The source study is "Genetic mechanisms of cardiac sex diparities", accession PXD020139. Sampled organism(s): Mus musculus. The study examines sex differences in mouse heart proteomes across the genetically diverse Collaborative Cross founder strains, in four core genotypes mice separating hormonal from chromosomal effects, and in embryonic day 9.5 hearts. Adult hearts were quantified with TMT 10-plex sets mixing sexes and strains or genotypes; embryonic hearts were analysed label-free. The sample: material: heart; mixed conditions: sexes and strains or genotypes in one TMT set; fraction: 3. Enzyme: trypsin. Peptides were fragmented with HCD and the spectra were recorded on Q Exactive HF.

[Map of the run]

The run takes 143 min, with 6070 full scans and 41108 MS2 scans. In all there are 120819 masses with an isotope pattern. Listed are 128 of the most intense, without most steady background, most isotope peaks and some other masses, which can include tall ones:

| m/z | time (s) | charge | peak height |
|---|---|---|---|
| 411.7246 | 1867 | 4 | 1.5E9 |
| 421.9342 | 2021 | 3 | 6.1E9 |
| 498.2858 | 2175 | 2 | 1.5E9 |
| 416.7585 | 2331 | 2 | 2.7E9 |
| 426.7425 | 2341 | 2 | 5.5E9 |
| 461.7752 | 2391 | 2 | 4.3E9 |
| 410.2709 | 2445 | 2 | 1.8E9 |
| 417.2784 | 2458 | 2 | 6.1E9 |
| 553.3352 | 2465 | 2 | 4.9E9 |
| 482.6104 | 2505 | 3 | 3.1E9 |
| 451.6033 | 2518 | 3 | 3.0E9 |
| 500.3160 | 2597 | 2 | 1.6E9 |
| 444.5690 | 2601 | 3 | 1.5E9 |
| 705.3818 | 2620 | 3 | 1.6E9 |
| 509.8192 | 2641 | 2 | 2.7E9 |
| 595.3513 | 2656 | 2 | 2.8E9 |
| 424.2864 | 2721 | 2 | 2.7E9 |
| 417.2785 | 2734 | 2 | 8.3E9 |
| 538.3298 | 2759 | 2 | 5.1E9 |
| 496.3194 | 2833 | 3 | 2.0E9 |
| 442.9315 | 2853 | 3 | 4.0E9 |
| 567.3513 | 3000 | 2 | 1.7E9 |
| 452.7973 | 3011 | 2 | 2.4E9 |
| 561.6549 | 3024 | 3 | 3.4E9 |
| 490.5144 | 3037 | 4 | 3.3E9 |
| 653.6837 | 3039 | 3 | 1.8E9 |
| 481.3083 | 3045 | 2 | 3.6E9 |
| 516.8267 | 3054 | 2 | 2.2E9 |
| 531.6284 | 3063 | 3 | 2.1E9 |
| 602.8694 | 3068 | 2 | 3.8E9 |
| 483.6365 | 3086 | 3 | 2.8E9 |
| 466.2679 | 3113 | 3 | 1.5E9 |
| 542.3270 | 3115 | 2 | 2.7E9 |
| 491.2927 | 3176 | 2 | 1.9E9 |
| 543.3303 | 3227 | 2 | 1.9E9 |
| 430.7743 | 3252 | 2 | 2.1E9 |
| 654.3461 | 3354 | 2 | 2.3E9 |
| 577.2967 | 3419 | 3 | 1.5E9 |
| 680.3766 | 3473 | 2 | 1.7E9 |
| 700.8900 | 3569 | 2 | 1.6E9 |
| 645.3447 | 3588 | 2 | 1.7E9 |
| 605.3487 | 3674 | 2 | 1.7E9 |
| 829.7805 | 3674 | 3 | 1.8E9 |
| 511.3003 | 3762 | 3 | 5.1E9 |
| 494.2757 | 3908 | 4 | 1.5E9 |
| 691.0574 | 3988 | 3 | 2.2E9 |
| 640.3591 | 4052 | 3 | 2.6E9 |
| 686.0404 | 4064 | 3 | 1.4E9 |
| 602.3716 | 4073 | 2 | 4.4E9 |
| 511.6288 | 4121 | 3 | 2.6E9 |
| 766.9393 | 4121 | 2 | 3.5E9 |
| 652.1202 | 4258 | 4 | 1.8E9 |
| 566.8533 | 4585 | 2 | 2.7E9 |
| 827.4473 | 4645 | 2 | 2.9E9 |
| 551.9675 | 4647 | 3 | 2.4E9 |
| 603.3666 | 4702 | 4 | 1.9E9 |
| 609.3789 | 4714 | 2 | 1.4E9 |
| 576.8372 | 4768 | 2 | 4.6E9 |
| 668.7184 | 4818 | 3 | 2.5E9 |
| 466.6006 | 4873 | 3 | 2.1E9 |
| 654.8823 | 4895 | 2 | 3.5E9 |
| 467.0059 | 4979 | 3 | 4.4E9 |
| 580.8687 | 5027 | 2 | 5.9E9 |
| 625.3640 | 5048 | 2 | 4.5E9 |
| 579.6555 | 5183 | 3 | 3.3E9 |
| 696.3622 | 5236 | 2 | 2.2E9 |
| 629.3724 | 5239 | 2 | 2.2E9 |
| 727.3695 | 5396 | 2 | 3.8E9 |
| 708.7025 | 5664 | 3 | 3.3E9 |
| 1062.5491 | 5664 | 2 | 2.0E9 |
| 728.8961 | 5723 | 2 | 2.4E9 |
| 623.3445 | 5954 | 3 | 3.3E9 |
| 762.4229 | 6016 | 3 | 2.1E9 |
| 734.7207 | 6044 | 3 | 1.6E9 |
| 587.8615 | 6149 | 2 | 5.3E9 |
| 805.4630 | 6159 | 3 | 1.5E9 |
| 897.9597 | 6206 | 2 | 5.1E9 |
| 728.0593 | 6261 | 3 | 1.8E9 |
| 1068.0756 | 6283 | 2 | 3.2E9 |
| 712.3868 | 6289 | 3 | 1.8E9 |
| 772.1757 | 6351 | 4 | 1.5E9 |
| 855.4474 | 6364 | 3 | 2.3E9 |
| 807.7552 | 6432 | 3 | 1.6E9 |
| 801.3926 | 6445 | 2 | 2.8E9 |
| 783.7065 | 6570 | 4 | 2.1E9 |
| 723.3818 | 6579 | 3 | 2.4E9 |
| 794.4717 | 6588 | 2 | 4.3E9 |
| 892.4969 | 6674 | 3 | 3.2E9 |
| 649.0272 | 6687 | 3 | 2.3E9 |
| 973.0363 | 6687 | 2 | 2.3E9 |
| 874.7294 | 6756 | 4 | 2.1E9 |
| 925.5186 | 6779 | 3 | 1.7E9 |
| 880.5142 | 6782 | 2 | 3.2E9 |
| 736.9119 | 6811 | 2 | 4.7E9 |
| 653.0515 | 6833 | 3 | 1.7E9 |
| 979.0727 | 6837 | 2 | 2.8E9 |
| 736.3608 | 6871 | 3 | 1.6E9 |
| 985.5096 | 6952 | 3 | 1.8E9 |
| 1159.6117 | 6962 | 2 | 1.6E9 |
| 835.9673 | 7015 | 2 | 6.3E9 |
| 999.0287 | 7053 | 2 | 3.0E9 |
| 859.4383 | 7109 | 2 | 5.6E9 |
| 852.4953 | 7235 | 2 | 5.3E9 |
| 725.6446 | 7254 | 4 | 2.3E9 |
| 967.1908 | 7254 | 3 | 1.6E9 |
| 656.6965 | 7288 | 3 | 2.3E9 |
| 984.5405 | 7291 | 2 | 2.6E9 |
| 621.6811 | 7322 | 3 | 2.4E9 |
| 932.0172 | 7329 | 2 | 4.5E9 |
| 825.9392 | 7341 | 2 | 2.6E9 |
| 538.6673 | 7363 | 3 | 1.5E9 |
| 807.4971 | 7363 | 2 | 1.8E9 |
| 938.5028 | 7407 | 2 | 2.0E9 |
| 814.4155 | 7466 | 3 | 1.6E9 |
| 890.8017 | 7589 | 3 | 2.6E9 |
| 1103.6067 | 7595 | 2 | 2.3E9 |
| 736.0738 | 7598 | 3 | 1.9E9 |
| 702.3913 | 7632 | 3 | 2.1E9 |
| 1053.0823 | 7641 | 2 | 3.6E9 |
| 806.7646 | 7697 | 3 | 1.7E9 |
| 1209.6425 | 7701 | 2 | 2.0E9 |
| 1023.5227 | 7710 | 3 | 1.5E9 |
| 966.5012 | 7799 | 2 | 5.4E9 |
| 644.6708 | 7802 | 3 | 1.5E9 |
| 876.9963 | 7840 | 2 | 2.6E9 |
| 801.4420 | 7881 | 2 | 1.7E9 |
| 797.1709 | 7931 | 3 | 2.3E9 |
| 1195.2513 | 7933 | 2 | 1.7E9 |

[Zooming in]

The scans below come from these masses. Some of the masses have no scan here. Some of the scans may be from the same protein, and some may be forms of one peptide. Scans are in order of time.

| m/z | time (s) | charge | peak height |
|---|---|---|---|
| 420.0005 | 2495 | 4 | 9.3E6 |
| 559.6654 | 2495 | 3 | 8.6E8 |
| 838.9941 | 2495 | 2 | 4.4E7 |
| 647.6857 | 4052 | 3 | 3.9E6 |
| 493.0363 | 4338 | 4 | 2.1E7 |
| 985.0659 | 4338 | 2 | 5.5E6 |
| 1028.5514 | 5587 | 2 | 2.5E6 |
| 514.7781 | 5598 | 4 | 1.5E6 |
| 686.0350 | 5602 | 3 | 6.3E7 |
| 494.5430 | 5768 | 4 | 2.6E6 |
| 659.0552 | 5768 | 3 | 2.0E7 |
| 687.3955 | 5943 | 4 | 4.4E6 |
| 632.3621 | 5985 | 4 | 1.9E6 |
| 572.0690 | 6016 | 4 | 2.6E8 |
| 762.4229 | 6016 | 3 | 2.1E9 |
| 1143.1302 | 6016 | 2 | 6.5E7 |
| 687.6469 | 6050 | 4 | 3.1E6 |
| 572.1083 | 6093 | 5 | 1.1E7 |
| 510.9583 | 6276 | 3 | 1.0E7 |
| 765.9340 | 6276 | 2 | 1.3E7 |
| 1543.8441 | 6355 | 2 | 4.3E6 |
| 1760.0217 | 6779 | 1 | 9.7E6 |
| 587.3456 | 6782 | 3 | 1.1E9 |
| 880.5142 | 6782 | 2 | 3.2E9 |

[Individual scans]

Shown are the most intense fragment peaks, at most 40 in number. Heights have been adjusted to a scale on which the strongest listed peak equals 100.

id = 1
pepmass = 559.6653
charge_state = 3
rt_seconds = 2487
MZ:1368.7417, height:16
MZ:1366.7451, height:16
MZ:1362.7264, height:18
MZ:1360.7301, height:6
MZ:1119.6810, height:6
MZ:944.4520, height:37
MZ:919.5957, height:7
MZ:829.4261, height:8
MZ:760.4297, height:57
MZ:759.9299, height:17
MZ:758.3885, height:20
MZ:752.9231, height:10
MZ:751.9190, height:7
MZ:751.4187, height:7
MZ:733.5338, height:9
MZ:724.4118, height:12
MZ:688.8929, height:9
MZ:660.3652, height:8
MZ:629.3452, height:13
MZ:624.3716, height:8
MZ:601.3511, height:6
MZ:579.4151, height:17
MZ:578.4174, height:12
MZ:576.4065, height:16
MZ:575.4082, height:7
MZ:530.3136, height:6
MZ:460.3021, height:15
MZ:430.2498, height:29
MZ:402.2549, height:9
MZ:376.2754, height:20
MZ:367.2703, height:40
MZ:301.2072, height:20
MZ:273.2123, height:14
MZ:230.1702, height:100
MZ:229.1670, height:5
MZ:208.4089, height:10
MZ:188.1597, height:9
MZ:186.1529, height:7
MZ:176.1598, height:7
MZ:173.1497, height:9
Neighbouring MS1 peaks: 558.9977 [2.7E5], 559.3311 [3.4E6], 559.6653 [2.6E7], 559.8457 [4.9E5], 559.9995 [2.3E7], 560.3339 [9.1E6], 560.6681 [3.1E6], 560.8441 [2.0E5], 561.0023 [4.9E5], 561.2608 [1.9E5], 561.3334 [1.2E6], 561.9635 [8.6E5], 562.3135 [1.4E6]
Proposed peptides:
1. (+229.16)-AEQAEADK(+229.16)K(+229.16) (99%)
Protein: Tropomyosin alpha-1 chain (Tpm1, P58771) (or a close relative)
Ions assigned: 230.1702 [tag ion]; 273.2123 [a1]; 301.2072 [b1]; 367.2703 [y2^2]; 376.2754 [y1]; 402.2549 [a2]; 430.2498 [b2]; 460.3021 [y4^2]; 530.3136 [a3]; 601.3511 [a4]; 624.3716 [y7^2]; 629.3452 [b4]; 688.8929 [y8^2]; 733.5338 [y2]; 758.3885 [b5]; 829.4261 [b6]; 919.5957 [y4]; 944.4520 [b7]; 1119.6810 [y6]

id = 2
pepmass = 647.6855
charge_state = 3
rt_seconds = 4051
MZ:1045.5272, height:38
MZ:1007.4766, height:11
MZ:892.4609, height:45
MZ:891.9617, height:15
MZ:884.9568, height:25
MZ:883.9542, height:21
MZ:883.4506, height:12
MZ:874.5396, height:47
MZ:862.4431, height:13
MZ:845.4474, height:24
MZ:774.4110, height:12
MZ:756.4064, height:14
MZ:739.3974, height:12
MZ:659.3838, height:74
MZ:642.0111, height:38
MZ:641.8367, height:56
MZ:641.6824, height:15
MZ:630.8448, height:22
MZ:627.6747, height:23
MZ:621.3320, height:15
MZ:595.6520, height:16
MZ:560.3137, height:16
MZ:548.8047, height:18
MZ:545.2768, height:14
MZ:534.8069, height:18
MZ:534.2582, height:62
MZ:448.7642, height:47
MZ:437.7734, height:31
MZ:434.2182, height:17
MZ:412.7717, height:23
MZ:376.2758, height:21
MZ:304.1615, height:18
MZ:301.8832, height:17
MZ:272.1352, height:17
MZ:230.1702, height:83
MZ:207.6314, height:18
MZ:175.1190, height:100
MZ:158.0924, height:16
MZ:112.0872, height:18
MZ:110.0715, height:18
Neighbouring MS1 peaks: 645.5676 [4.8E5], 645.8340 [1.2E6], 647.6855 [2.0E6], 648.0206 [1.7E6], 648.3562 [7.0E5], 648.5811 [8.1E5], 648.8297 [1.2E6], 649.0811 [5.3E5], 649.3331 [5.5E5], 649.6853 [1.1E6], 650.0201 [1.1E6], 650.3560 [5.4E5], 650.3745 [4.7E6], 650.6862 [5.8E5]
Proposed peptides: no peptide assigned

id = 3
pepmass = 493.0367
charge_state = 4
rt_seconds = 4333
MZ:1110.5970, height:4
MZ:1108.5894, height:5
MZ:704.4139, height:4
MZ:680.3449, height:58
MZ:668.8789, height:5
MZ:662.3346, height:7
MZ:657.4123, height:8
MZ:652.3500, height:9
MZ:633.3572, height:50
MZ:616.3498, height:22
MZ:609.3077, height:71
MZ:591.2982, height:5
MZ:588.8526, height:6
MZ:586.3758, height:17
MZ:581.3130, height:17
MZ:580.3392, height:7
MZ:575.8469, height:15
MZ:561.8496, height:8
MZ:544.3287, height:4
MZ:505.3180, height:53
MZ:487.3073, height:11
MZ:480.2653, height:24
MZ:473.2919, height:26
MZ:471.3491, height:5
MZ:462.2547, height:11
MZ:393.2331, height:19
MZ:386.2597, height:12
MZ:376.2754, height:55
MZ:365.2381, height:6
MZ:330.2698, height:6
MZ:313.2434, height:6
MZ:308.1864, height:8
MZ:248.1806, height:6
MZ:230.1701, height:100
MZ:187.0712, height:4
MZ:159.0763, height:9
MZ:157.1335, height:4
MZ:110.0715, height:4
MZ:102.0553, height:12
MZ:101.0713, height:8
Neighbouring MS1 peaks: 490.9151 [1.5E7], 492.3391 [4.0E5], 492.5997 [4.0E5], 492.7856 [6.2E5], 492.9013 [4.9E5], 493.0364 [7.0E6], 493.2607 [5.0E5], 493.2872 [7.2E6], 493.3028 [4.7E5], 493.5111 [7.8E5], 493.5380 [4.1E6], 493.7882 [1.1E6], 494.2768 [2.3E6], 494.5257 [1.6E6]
Proposed peptides:
1. (+229.16)-YSEALK(+229.16)DAQEK(+229.16) (99%)
Protein: Tropomyosin alpha-1 chain (Tpm1, P58771) (or a close relative)
Ions assigned: 101.0713 [imm(Q)]; 102.0553 [imm(E)]; 159.0763 [DA-28 internal]; 187.0712 [DA internal]; 230.1701 [tag ion]; 308.1864 [y3-18^2]; 365.2381 [a1]; 376.2754 [y1]; 393.2331 [b1]; 462.2547 [b2-18]; 471.3491 [LK(+229.16) internal]; 473.2919 [K(+229.16)D internal]; 480.2653 [b2]; 487.3073 [y2-18]; 505.3180 [y2]; 544.3287 [K(+229.16)DA internal]; 575.8469 [b6^2]; 580.3392 [y6-17^2]; 581.3130 [a3]; 586.3758 [LK(+229.16)D internal]; 588.8526 [y6^2]; 591.2982 [b3-18]; 609.3077 [b3]; 616.3498 [y3-17]; 633.3572 [b7^2]; 652.3500 [a4]; 657.4123 [ALK(+229.16)D internal]; 662.3346 [b4-18]; 668.8789 [b8^2]; 680.3449 [b4]; 704.4139 [y4]

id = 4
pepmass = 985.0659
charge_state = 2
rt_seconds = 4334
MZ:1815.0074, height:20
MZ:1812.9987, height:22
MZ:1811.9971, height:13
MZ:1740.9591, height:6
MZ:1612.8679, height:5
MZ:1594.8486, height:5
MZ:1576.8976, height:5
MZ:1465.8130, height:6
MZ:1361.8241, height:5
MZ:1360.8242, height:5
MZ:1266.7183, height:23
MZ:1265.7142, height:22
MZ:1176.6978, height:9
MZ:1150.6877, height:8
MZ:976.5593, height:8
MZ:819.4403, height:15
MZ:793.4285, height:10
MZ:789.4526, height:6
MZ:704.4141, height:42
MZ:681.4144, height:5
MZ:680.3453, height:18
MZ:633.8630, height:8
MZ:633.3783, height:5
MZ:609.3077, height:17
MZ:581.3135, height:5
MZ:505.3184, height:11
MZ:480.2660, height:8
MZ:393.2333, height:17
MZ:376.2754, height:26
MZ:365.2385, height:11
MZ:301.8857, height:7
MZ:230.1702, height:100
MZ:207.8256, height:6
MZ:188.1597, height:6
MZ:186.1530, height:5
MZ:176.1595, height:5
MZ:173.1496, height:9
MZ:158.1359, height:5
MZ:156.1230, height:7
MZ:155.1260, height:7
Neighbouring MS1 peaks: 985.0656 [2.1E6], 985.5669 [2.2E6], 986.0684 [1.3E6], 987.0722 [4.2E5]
Same neutral mass as scan 3, at another charge and at about the same time. The peaks in common include scan 3's b1, b2, b3, b4, y1, y2 and y4.
Proposed peptides:
1. (+229.16)-YSEALK(+229.16)DAQEK(+229.16) (99%)
Protein: Tropomyosin alpha-1 chain (Tpm1, P58771) (or a close relative)
Ions assigned: 230.1702 [tag ion]; 365.2385 [a1]; 376.2754 [y1]; 393.2333 [b1]; 480.2660 [b2]; 505.3184 [y2]; 581.3135 [a3]; 609.3077 [b3]; 633.3783 [y3]; 680.3453 [b4]; 704.4141 [y4]; 793.4285 [b5]; 819.4403 [y5]; 976.5593 [prec-17^2]; 1150.6877 [b6]; 1176.6978 [y6]; 1265.7142 [b7]; 1266.7183 [b7 isotope]; 1360.8242 [y8]; 1361.8241 [y8 isotope]; 1576.8976 [y10]

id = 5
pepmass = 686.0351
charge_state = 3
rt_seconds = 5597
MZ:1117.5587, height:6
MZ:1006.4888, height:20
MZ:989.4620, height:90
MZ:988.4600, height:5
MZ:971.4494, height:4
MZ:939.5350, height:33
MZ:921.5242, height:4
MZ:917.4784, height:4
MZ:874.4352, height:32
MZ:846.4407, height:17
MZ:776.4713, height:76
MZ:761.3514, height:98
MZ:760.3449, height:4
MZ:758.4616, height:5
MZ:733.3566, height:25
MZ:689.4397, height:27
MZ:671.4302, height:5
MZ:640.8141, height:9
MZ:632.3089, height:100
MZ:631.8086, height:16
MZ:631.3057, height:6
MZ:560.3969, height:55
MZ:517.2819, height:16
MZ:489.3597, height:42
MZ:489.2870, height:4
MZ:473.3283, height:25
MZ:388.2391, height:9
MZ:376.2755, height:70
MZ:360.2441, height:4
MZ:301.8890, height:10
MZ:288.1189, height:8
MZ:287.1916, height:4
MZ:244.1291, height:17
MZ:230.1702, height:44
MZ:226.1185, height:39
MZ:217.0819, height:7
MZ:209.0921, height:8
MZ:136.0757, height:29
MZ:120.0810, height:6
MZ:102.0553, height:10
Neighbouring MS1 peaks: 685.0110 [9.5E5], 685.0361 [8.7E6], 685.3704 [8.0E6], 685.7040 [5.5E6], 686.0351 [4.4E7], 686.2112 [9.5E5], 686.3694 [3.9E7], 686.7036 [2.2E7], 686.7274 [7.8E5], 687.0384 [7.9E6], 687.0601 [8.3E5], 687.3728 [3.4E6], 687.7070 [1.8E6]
Proposed peptides:
1. GTEDELDK(+229.16)YSEALK(+229.16) (99%)
Protein: Tropomyosin alpha-1 chain (Tpm1, P58771) (or a close relative)
Ions assigned: 102.0553 [imm(E)]; 136.0757 [imm(Y)]; 217.0819 [SE internal]; 230.1702 [tag ion]; 288.1189 [b3]; 376.2755 [y1]; 489.3597 [y2]; 560.3969 [y3]; 631.8086 [b9-18^2]; 640.8141 [b9^2]; 671.4302 [y4-18]; 689.4397 [y4]; 758.4616 [y5-18]; 776.4713 [y5]; 921.5242 [y6-18]; 939.5350 [y6]; 1117.5587 [b8]

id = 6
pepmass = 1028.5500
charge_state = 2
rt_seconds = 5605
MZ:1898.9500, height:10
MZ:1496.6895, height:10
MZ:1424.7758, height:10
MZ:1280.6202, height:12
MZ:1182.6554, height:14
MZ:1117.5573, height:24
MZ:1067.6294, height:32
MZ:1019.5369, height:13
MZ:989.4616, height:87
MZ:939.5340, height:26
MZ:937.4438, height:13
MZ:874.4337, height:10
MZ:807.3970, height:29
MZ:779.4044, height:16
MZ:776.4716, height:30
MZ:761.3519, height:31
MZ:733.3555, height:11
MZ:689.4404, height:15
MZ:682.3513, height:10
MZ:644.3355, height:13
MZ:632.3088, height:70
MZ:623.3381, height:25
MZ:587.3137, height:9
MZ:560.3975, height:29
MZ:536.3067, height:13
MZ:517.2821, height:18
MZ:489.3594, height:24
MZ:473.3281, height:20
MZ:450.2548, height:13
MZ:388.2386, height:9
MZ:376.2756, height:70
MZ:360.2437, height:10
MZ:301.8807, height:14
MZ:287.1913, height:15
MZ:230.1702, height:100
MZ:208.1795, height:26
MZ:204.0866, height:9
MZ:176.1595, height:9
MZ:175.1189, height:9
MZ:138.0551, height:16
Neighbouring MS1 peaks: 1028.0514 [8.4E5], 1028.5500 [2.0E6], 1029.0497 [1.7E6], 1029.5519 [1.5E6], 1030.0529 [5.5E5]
The same neutral mass as scan 5, in a different charge state and at about the same time. The peaks in common include that scan's b8, y1, y2, y3, y4, y5 and y6.
Proposed peptides:
1. GTEDELDK(+229.16)YSEALK(+229.16) (90%)
Protein: Tropomyosin alpha-1 chain (Tpm1, P58771) (or a close relative)
Ions assigned: 230.1702 [tag ion]; 376.2756 [y1]; 489.3594 [y2]; 560.3975 [y3]; 689.4404 [y4]; 776.4716 [y5]; 939.5340 [y6]; 1019.5369 [prec-18^2]; 1117.5573 [b8]; 1280.6202 [b9]; 1496.6895 [b11]

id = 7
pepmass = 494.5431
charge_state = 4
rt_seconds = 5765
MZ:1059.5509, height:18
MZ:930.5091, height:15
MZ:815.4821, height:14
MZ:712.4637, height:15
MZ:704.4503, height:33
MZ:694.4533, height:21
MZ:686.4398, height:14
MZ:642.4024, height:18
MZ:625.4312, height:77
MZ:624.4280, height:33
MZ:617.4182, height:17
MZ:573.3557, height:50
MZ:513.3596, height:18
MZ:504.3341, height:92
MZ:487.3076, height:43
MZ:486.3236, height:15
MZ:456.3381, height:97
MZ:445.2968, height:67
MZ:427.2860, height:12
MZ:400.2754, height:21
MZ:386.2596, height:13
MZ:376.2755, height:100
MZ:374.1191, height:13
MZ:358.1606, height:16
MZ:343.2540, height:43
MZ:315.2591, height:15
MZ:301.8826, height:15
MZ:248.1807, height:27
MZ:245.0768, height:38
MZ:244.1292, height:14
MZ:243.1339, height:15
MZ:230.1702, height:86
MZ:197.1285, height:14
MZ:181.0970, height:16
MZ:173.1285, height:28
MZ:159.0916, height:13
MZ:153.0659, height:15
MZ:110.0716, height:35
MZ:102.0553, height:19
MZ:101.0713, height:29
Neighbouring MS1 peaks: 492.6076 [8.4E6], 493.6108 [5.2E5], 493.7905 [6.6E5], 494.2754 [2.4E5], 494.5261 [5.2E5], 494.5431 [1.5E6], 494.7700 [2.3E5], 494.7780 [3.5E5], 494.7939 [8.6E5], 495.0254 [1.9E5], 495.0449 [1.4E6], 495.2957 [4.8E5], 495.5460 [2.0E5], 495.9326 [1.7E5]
Proposed peptides:
1. SK(+229.16)QLEDELVSLQK(+229.16) (99%)
Protein: Tropomyosin alpha-1 chain (Tpm1, P58771)
Ions assigned: 101.0713 [imm(Q)]; 102.0553 [imm(E)]; 230.1702 [tag ion]; 358.1606 [LED internal]; 374.1191 [EDE internal]; 376.2755 [y1]; 427.2860 [b2-18]; 445.2968 [b2]; 486.3236 [y2-18]; 487.3076 [y2-17]; 504.3341 [y2]; 573.3557 [b3]; 617.4182 [y3]; 686.4398 [b4]; 704.4503 [y4]; 815.4821 [b5]; 930.5091 [b6]; 1059.5509 [b7]

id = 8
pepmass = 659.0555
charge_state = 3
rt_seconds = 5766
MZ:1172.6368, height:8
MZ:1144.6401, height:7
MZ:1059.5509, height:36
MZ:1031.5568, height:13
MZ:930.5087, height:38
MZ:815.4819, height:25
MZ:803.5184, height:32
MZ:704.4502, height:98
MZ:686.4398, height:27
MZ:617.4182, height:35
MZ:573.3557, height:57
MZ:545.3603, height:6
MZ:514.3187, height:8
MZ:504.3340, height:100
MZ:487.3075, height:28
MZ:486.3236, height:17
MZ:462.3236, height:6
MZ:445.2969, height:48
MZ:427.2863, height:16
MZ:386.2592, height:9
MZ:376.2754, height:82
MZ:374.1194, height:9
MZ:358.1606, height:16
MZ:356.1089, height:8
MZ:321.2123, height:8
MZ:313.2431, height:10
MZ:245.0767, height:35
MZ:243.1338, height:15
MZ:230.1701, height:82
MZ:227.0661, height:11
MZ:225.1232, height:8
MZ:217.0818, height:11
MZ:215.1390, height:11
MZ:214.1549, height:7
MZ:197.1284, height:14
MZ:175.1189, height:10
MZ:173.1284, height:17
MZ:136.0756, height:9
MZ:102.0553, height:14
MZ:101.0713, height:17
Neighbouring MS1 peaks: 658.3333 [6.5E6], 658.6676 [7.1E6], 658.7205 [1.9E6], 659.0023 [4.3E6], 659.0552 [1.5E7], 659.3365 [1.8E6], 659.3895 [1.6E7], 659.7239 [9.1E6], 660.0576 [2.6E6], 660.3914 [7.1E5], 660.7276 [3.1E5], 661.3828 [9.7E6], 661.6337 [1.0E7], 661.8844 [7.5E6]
Same neutral mass as scan 7, at another charge and at about the same time. Shared peaks include that scan's b4, b5, b6, b7, y1, y2, y3 and y4.
Proposed peptides:
1. SK(+229.16)QLEDELVSLQK(+229.16) (99%)
Protein: Tropomyosin alpha-1 chain (Tpm1, P58771)
Ions assigned: 101.0713 [imm(Q)]; 102.0553 [imm(E)]; 215.1390 [LE-28 internal]; 217.0818 [ED-28 internal]; 225.1232 [LE-18 internal]; 227.0661 [ED-18 internal]; 230.1701 [tag ion]; 243.1338 [LE internal]; 245.0767 [ED internal]; 356.1089 [EDE-18 internal]; 358.1606 [LED internal]; 374.1194 [EDE internal]; 376.2754 [y1]; 427.2863 [b2-18]; 445.2969 [b2]; 486.3236 [y2-18]; 487.3075 [y2-17]; 504.3340 [y2]; 514.3187 [y7-18^2]; 545.3603 [a3]; 573.3557 [b3]; 617.4182 [y3]; 686.4398 [b4]; 704.4502 [y4]; 803.5184 [y5]; 815.4819 [b5]; 930.5087 [b6]; 1031.5568 [a7]; 1059.5509 [b7]; 1144.6401 [a8]; 1172.6368 [b8]

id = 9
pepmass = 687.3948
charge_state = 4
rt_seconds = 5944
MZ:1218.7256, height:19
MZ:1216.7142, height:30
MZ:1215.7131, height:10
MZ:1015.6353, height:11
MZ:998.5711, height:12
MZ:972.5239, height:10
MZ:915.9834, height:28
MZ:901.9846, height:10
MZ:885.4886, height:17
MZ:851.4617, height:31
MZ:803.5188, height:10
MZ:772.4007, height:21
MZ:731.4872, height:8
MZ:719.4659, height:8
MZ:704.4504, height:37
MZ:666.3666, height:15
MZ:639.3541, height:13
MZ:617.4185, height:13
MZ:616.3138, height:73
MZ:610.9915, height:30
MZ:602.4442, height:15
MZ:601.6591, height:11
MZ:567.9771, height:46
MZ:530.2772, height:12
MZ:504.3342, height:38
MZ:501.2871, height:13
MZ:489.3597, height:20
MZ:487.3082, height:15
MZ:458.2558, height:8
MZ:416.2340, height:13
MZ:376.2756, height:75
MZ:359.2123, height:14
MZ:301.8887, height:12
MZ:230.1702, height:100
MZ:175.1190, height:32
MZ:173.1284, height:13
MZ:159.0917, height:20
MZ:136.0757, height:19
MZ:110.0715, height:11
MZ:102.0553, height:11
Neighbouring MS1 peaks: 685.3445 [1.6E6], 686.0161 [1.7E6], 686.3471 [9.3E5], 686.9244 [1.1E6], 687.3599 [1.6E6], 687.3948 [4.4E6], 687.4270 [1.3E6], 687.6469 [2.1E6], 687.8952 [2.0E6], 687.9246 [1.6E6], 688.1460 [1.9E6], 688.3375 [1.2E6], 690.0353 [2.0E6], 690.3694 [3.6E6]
Relative to scan 8, this peptide measures about 771.41 Da heavier. Shared peaks include scan 8's y1, y2, y3, y4 and y5. Moved by the same mass: scan 8's b2 to 1216.7142 (b7 here).
Proposed peptides:
1. (+229.16)-AAEDRSK(+229.16)QLEDELVSLQK(+229.16) (99%)
Protein: Tropomyosin alpha-1 chain (Tpm1, P58771)
Ions assigned: 102.0553 [imm(E)]; 230.1702 [tag ion]; 376.2756 [y1]; 487.3082 [y2-17]; 501.2871 [b3]; 504.3342 [y2]; 567.9771 [b11^3]; 610.9915 [b12^3]; 616.3138 [b4]; 617.4185 [y3]; 704.4504 [y4]; 803.5188 [y5]; 851.4617 [b11^2]; 915.9834 [b12^2]; 972.5239 [b13^2]; 1216.7142 [b7]

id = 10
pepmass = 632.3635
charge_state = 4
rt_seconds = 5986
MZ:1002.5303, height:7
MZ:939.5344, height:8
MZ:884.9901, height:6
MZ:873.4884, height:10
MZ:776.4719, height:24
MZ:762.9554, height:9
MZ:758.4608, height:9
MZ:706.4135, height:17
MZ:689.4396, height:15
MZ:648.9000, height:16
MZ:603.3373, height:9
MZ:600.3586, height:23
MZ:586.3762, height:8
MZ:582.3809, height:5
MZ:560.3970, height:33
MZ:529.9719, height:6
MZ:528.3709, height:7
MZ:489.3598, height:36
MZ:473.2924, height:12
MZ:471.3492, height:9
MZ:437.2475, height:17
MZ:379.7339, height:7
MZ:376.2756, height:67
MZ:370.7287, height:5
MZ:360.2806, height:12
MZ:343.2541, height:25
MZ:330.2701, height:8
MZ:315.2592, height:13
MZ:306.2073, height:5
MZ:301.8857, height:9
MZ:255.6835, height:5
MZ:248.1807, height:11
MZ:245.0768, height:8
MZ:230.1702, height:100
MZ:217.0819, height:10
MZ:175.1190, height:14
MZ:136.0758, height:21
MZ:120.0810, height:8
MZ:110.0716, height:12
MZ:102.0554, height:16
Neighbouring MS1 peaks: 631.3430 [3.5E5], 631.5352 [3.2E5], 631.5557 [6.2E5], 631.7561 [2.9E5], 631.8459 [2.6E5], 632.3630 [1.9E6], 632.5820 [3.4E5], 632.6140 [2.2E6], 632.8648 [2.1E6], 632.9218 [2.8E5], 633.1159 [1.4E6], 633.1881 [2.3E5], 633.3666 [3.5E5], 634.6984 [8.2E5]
Relative to scan 6, the neutral mass is about 470.34 Da heavier. The peaks in common include scan 6's y1, y2, y3, y4, y5 and y6.
Proposed peptides:
1. LK(+229.16)GTEDELDK(+229.16)YSEALK(+229.16) (99%)
Protein: Tropomyosin alpha-1 chain (Tpm1, P58771) (or a close relative)
Ions assigned: 102.0554 [imm(E)]; 136.0758 [imm(Y)]; 217.0819 [SE internal]; 230.1702 [tag ion]; 245.0768 [ED internal]; 255.6835 [b3-18^2]; 306.2073 [b4-18^2]; 370.7287 [b5-18^2]; 376.2756 [y1]; 379.7339 [b5^2]; 437.2475 [b6^2]; 471.3492 [b2]; 473.2924 [DK(+229.16) internal]; 489.3598 [y2]; 528.3709 [b3]; 529.9719 [b10^3]; 560.3970 [y3]; 586.3762 [LDK(+229.16) internal]; 648.9000 [y7^2]; 689.4396 [y4]; 706.4135 [y8^2]; 758.4608 [b5]; 762.9554 [y9^2]; 776.4719 [y5]; 873.4884 [b6]; 884.9901 [y11^2]; 939.5344 [y6]; 1002.5303 [b7]

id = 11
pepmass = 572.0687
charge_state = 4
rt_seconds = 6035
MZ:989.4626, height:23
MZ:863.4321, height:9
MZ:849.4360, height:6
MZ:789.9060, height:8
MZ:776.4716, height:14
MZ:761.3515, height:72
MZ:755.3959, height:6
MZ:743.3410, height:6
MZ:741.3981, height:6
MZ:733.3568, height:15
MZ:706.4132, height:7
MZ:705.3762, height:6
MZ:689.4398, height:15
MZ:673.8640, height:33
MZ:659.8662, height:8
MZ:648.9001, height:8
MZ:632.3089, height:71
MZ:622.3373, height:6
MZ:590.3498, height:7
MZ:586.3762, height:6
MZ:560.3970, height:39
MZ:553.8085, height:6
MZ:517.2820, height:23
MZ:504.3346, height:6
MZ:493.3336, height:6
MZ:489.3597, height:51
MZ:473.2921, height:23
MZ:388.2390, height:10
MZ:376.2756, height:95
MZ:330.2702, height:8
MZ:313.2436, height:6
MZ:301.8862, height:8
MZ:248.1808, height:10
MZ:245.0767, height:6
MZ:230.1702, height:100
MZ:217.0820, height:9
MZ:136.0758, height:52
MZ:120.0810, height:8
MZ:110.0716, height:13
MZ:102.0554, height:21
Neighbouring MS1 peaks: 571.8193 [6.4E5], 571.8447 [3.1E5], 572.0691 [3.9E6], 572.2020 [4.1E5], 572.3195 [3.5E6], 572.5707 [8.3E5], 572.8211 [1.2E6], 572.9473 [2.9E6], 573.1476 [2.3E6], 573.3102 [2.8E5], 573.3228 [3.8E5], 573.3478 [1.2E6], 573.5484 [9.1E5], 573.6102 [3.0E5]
Relative to scan 6, this peptide measures about 229.16 Da heavier. The peaks in common include scan 6's y1, y2, y3, y4 and y5.
Proposed peptides:
1. (+229.16)-GTEDELDK(+229.16)YSEALK(+229.16) (99%)
Protein: Tropomyosin alpha-1 chain (Tpm1, P58771) (or a close relative)
Ions assigned: 102.0554 [imm(E)]; 136.0758 [imm(Y)]; 217.0820 [SE internal]; 230.1702 [tag ion]; 245.0767 [ED internal]; 376.2756 [y1]; 388.2390 [b2]; 473.2921 [DK(+229.16) internal]; 489.3597 [y2]; 517.2820 [b3]; 560.3970 [y3]; 586.3762 [LDK(+229.16) internal]; 632.3089 [b4]; 648.9001 [y7^2]; 673.8640 [b8^2]; 689.4398 [y4]; 706.4132 [y8^2]; 733.3568 [a5]; 743.3410 [b5-18]; 755.3959 [b9^2]; 761.3515 [b5]; 776.4716 [y5]; 789.9060 [b10-18^2]; 863.4321 [b11^2]; 989.4626 [b7]

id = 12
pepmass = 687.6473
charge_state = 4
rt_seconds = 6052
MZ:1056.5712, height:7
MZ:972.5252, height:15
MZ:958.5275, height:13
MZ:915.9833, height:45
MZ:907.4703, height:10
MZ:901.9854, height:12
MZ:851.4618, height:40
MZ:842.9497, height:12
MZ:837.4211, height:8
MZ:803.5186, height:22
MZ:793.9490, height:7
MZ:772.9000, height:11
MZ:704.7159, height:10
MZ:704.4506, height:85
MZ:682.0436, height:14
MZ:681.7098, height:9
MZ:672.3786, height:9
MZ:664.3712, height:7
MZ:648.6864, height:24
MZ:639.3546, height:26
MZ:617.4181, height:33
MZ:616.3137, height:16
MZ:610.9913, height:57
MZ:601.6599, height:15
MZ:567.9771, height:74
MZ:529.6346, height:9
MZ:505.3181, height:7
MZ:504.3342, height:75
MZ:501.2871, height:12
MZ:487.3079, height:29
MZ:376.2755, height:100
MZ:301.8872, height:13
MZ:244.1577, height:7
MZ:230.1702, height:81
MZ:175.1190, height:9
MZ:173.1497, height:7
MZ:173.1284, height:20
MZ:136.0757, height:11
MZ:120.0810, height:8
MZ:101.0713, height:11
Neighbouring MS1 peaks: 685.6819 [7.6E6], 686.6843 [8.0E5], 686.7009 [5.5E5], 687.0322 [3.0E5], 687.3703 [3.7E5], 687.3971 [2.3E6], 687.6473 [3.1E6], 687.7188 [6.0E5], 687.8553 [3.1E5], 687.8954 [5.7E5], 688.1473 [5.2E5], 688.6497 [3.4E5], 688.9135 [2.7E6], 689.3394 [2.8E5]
Proposed peptides:
1. (+229.16)-AAEDRSK(+229.16)QLEDELVSLQK(+229.16) at M+1 (99%)
Protein: Tropomyosin alpha-1 chain (Tpm1, P58771)
Ions assigned: 101.0713 [imm(Q)]; 230.1702 [tag ion]; 244.1577 [y2-17^2]; 376.2755 [y1]; 487.3079 [y2-17]; 501.2871 [b3]; 504.3342 [y2]; 529.6346 [b10^3]; 567.9771 [b11^3]; 610.9913 [b12^3]; 616.3137 [b4]; 617.4181 [y3]; 648.6864 [b13^3]; 664.3712 [b8-17^2]; 681.7098 [b14^3]; 682.0436 [b14^3 isotope]; 704.4506 [y4]; 793.9490 [b10^2]; 803.5186 [y5]; 842.9497 [b11-17^2]; 851.4618 [b11^2]; 907.4703 [b12-17^2]; 915.9833 [b12^2]; 972.5252 [b13^2]; 1056.5712 [b15-18^2]

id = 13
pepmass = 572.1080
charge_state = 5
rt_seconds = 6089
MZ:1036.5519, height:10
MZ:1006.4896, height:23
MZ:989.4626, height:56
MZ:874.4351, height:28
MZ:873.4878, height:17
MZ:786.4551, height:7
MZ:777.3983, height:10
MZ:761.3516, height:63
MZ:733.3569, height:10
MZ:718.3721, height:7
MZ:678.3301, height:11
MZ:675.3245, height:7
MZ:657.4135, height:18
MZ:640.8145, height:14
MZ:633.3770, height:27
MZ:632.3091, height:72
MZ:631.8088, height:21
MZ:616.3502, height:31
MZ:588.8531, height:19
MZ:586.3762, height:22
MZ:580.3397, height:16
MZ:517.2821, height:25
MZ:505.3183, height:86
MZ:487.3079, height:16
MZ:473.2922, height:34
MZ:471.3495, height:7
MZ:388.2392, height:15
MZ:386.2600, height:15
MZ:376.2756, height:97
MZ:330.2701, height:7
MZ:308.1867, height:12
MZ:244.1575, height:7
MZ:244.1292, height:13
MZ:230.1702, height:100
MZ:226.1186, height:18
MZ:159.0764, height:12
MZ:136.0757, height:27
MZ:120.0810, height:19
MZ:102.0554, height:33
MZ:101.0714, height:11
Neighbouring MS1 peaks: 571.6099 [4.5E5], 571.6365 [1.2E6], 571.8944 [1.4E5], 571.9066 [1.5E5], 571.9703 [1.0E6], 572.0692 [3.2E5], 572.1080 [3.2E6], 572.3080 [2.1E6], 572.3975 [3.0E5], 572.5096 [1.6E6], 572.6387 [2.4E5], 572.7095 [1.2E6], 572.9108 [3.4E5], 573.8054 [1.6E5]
Relative to scan 3, this peptide measures about 887.39 Da heavier. Recurring here: scan 3's y1, y2 and y6^2.
Proposed peptides:
1. GTEDELDK(+229.16)YSEALK(+229.16)DAQEK(+229.16) (90%)
Protein: Tropomyosin alpha-1 chain (Tpm1, P58771) (or a close relative)
Ions assigned: 101.0714 [imm(Q)]; 102.0554 [imm(E)]; 136.0757 [imm(Y)]; 159.0764 [b2]; 230.1702 [tag ion]; 244.1575 [y2-18^2]; 308.1867 [y3-18^2]; 376.2756 [y1]; 471.3495 [LK(+229.16) internal]; 473.2922 [DK(+229.16) internal]; 487.3079 [y2-18]; 505.3183 [y2]; 580.3397 [y6-17^2]; 586.3762 [LDK(+229.16) internal]; 588.8531 [y6^2]; 616.3502 [y3-17]; 631.8088 [b9-18^2]; 633.3770 [y3]; 640.8145 [b9^2]; 657.4135 [ALK(+229.16)D internal]; 675.3245 [b10-18^2]; 718.3721 [b15^3]

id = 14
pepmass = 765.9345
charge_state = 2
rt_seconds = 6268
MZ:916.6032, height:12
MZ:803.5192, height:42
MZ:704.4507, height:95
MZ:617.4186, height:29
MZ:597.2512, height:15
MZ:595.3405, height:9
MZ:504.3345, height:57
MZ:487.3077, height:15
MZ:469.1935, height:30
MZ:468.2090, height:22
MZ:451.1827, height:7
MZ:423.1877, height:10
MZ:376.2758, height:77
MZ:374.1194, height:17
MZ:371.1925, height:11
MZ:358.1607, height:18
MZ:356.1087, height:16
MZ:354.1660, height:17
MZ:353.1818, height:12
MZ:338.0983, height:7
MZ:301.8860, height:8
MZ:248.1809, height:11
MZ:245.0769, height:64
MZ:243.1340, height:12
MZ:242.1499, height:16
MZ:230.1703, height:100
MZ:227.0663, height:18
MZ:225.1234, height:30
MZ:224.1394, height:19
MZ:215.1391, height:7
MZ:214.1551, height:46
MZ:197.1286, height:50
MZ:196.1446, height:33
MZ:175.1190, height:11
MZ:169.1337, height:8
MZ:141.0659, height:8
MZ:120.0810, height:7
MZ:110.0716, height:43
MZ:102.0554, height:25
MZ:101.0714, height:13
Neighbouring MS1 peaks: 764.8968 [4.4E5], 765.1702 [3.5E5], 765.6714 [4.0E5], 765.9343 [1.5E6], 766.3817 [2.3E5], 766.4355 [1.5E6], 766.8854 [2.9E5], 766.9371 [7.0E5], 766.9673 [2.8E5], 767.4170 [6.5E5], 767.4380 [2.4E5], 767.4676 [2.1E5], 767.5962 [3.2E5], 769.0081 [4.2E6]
Compared with scan 7, the neutral mass is about 444.29 Da lighter. The peaks in common include that scan's y1, y2, y3 and y4. Moved by the same mass: that scan's b4 to 242.1499 (b2 here), b5 to 371.1925 (b3 here).
Proposed peptides:
1. QLEDELVSLQK(+229.16) (99%)
Protein: Tropomyosin alpha-1 chain (Tpm1, P58771)
Ions assigned: 101.0714 [a1]; 102.0554 [imm(E)]; 214.1551 [a2]; 215.1391 [LE-28 internal]; 224.1394 [b2-18]; 225.1234 [b2-17]; 227.0663 [ED-18 internal]; 230.1703 [tag ion]; 242.1499 [b2]; 243.1340 [LE internal]; 245.0769 [ED internal]; 353.1818 [b3-18]; 354.1660 [b3-17]; 356.1087 [EDE-18 internal]; 358.1607 [LED internal]; 371.1925 [b3]; 374.1194 [EDE internal]; 376.2758 [y1]; 468.2090 [b4-18]; 469.1935 [b4-17]; 487.3077 [y2-17]; 504.3345 [y2]; 597.2512 [b5-18]; 617.4186 [y3]; 704.4507 [y4]; 803.5192 [y5]; 916.6032 [y6]

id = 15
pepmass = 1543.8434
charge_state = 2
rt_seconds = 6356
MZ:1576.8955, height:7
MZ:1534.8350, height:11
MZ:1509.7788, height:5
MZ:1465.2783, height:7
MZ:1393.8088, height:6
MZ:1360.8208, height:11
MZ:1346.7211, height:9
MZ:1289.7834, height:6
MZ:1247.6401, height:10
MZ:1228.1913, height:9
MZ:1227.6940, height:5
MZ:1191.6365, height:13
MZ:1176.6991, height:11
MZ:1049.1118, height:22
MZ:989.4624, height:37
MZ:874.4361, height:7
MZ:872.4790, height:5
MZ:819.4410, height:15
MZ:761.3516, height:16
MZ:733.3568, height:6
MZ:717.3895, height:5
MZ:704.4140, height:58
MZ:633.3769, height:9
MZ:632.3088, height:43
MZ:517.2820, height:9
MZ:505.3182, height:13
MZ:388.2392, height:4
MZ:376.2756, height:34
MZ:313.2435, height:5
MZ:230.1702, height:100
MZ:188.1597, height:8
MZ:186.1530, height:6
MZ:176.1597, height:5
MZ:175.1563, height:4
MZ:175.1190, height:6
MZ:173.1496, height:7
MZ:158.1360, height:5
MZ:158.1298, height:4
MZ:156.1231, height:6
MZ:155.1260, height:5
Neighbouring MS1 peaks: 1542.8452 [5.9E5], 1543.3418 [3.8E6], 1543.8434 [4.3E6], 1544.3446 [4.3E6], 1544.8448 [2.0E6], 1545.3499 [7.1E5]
Proposed peptides:
1. (+229.16)-GTEDELDK(+229.16)YSEALK(+229.16)DAQEK(+229.16) at M+1 (99%)
Protein: Tropomyosin alpha-1 chain (Tpm1, P58771) (or a close relative)
Ions assigned: 230.1702 [tag ion]; 376.2756 [y1]; 388.2392 [b2]; 505.3182 [y2]; 517.2820 [b3]; 632.3088 [b4]; 633.3769 [y3]; 704.4140 [y4]; 733.3568 [a5]; 761.3516 [b5]; 819.4410 [y5]; 874.4361 [b6]; 989.4624 [b7]; 1049.1118 [y12^2]; 1176.6991 [y6]; 1191.6365 [b15^2]; 1227.6940 [y15^2]; 1228.1913 [y15^2 isotope]; 1289.7834 [y7]; 1346.7211 [b8]; 1360.8208 [y8]; 1509.7788 [b9]; 1534.8350 [prec-17^2]; 1576.8955 [y10]

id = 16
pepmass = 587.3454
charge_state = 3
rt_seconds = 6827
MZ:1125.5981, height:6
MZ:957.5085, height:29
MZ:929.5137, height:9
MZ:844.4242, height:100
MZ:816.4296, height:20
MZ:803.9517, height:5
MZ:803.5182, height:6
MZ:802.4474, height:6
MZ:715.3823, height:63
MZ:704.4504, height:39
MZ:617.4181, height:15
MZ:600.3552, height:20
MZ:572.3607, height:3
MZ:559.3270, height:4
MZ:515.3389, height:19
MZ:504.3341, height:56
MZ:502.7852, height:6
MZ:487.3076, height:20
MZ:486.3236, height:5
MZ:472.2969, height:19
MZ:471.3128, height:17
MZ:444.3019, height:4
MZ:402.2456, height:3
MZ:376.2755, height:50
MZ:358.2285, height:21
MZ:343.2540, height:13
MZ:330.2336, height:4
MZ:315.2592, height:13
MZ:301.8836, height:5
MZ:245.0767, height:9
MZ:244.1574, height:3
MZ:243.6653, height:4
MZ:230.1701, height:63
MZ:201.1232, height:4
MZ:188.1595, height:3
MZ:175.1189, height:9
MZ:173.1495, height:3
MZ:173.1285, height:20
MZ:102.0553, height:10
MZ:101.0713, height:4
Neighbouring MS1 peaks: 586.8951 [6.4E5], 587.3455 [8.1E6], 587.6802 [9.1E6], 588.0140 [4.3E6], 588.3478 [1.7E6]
Against scan 14, the neutral mass is about 229.16 Da heavier. Recurring here: scan 14's y1, y2, y3, y4 and y5. Moved by the same mass: that scan's b2 to 471.3128, b3 to 600.3552.
Proposed peptides:
1. (+229.16)-QLEDELVSLQK(+229.16) (99%)
Protein: Tropomyosin alpha-1 chain (Tpm1, P58771)
Ions assigned: 101.0713 [imm(Q)]; 102.0553 [imm(E)]; 173.1285 [SL-28 internal]; 201.1232 [SL internal]; 230.1701 [tag ion]; 244.1574 [y2-17^2]; 245.0767 [ED internal]; 330.2336 [a1]; 358.2285 [b1]; 376.2755 [y1]; 471.3128 [b2]; 486.3236 [y2-18]; 487.3076 [y2-17]; 504.3341 [y2]; 572.3607 [a3]; 600.3552 [b3]; 617.4181 [y3]; 704.4504 [y4]; 715.3823 [b4]; 803.5182 [y5]; 816.4296 [a5]; 844.4242 [b5]; 929.5137 [a6]; 957.5085 [b6]; 1125.5981 [b8-18]

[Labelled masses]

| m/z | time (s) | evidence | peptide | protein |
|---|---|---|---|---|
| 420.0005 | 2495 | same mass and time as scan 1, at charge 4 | (+229.16)-AEQAEADK(+229.16)K(+229.16) | Tpm1 (or a close relative) |
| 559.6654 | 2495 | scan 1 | (+229.16)-AEQAEADK(+229.16)K(+229.16) | Tpm1 (or a close relative) |
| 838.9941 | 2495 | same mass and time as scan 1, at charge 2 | (+229.16)-AEQAEADK(+229.16)K(+229.16) | Tpm1 (or a close relative) |
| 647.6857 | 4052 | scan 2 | unknown | - |
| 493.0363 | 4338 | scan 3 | (+229.16)-YSEALK(+229.16)DAQEK(+229.16) | Tpm1 (or a close relative) |
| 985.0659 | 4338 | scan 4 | (+229.16)-YSEALK(+229.16)DAQEK(+229.16) | Tpm1 (or a close relative) |
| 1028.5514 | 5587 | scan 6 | GTEDELDK(+229.16)YSEALK(+229.16) | Tpm1 (or a close relative) |
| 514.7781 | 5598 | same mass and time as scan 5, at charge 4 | GTEDELDK(+229.16)YSEALK(+229.16) | Tpm1 (or a close relative) |
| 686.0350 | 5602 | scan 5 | GTEDELDK(+229.16)YSEALK(+229.16) | Tpm1 (or a close relative) |
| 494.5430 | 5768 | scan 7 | SK(+229.16)QLEDELVSLQK(+229.16) | Tpm1 |
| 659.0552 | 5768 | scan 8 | SK(+229.16)QLEDELVSLQK(+229.16) | Tpm1 |
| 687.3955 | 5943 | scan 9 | (+229.16)-AAEDRSK(+229.16)QLEDELVSLQK(+229.16) | Tpm1 |
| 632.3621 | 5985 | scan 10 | LK(+229.16)GTEDELDK(+229.16)YSEALK(+229.16) | Tpm1 (or a close relative) |
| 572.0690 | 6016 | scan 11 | (+229.16)-GTEDELDK(+229.16)YSEALK(+229.16) | Tpm1 (or a close relative) |
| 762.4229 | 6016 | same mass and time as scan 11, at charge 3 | (+229.16)-GTEDELDK(+229.16)YSEALK(+229.16) | Tpm1 (or a close relative) |
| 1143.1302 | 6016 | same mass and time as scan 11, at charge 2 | (+229.16)-GTEDELDK(+229.16)YSEALK(+229.16) | Tpm1 (or a close relative) |
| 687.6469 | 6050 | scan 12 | (+229.16)-AAEDRSK(+229.16)QLEDELVSLQK(+229.16) at M+1 | Tpm1 |
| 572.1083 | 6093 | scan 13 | GTEDELDK(+229.16)YSEALK(+229.16)DAQEK(+229.16) | Tpm1 (or a close relative) |
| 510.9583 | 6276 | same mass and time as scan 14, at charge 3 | QLEDELVSLQK(+229.16) | Tpm1 |
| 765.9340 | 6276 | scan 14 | QLEDELVSLQK(+229.16) | Tpm1 |
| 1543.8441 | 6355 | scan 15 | (+229.16)-GTEDELDK(+229.16)YSEALK(+229.16)DAQEK(+229.16) at M+1 | Tpm1 (or a close relative) |
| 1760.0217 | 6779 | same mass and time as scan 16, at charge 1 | (+229.16)-QLEDELVSLQK(+229.16) | Tpm1 |
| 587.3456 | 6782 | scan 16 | (+229.16)-QLEDELVSLQK(+229.16) | Tpm1 |
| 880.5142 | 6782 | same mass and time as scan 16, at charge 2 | (+229.16)-QLEDELVSLQK(+229.16) | Tpm1 |

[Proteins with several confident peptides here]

- Scans 1, 3, 4, 5, 6, 7, 8, 9, 10, 11, 12, 13, 14, 15 and 16: 8 peptides of Tropomyosin alpha-1 chain (Tpm1, P58771). These scans cover residues 22-48 and 50-70 of its 284 residues. 5 of the peptides could also come from a close relative.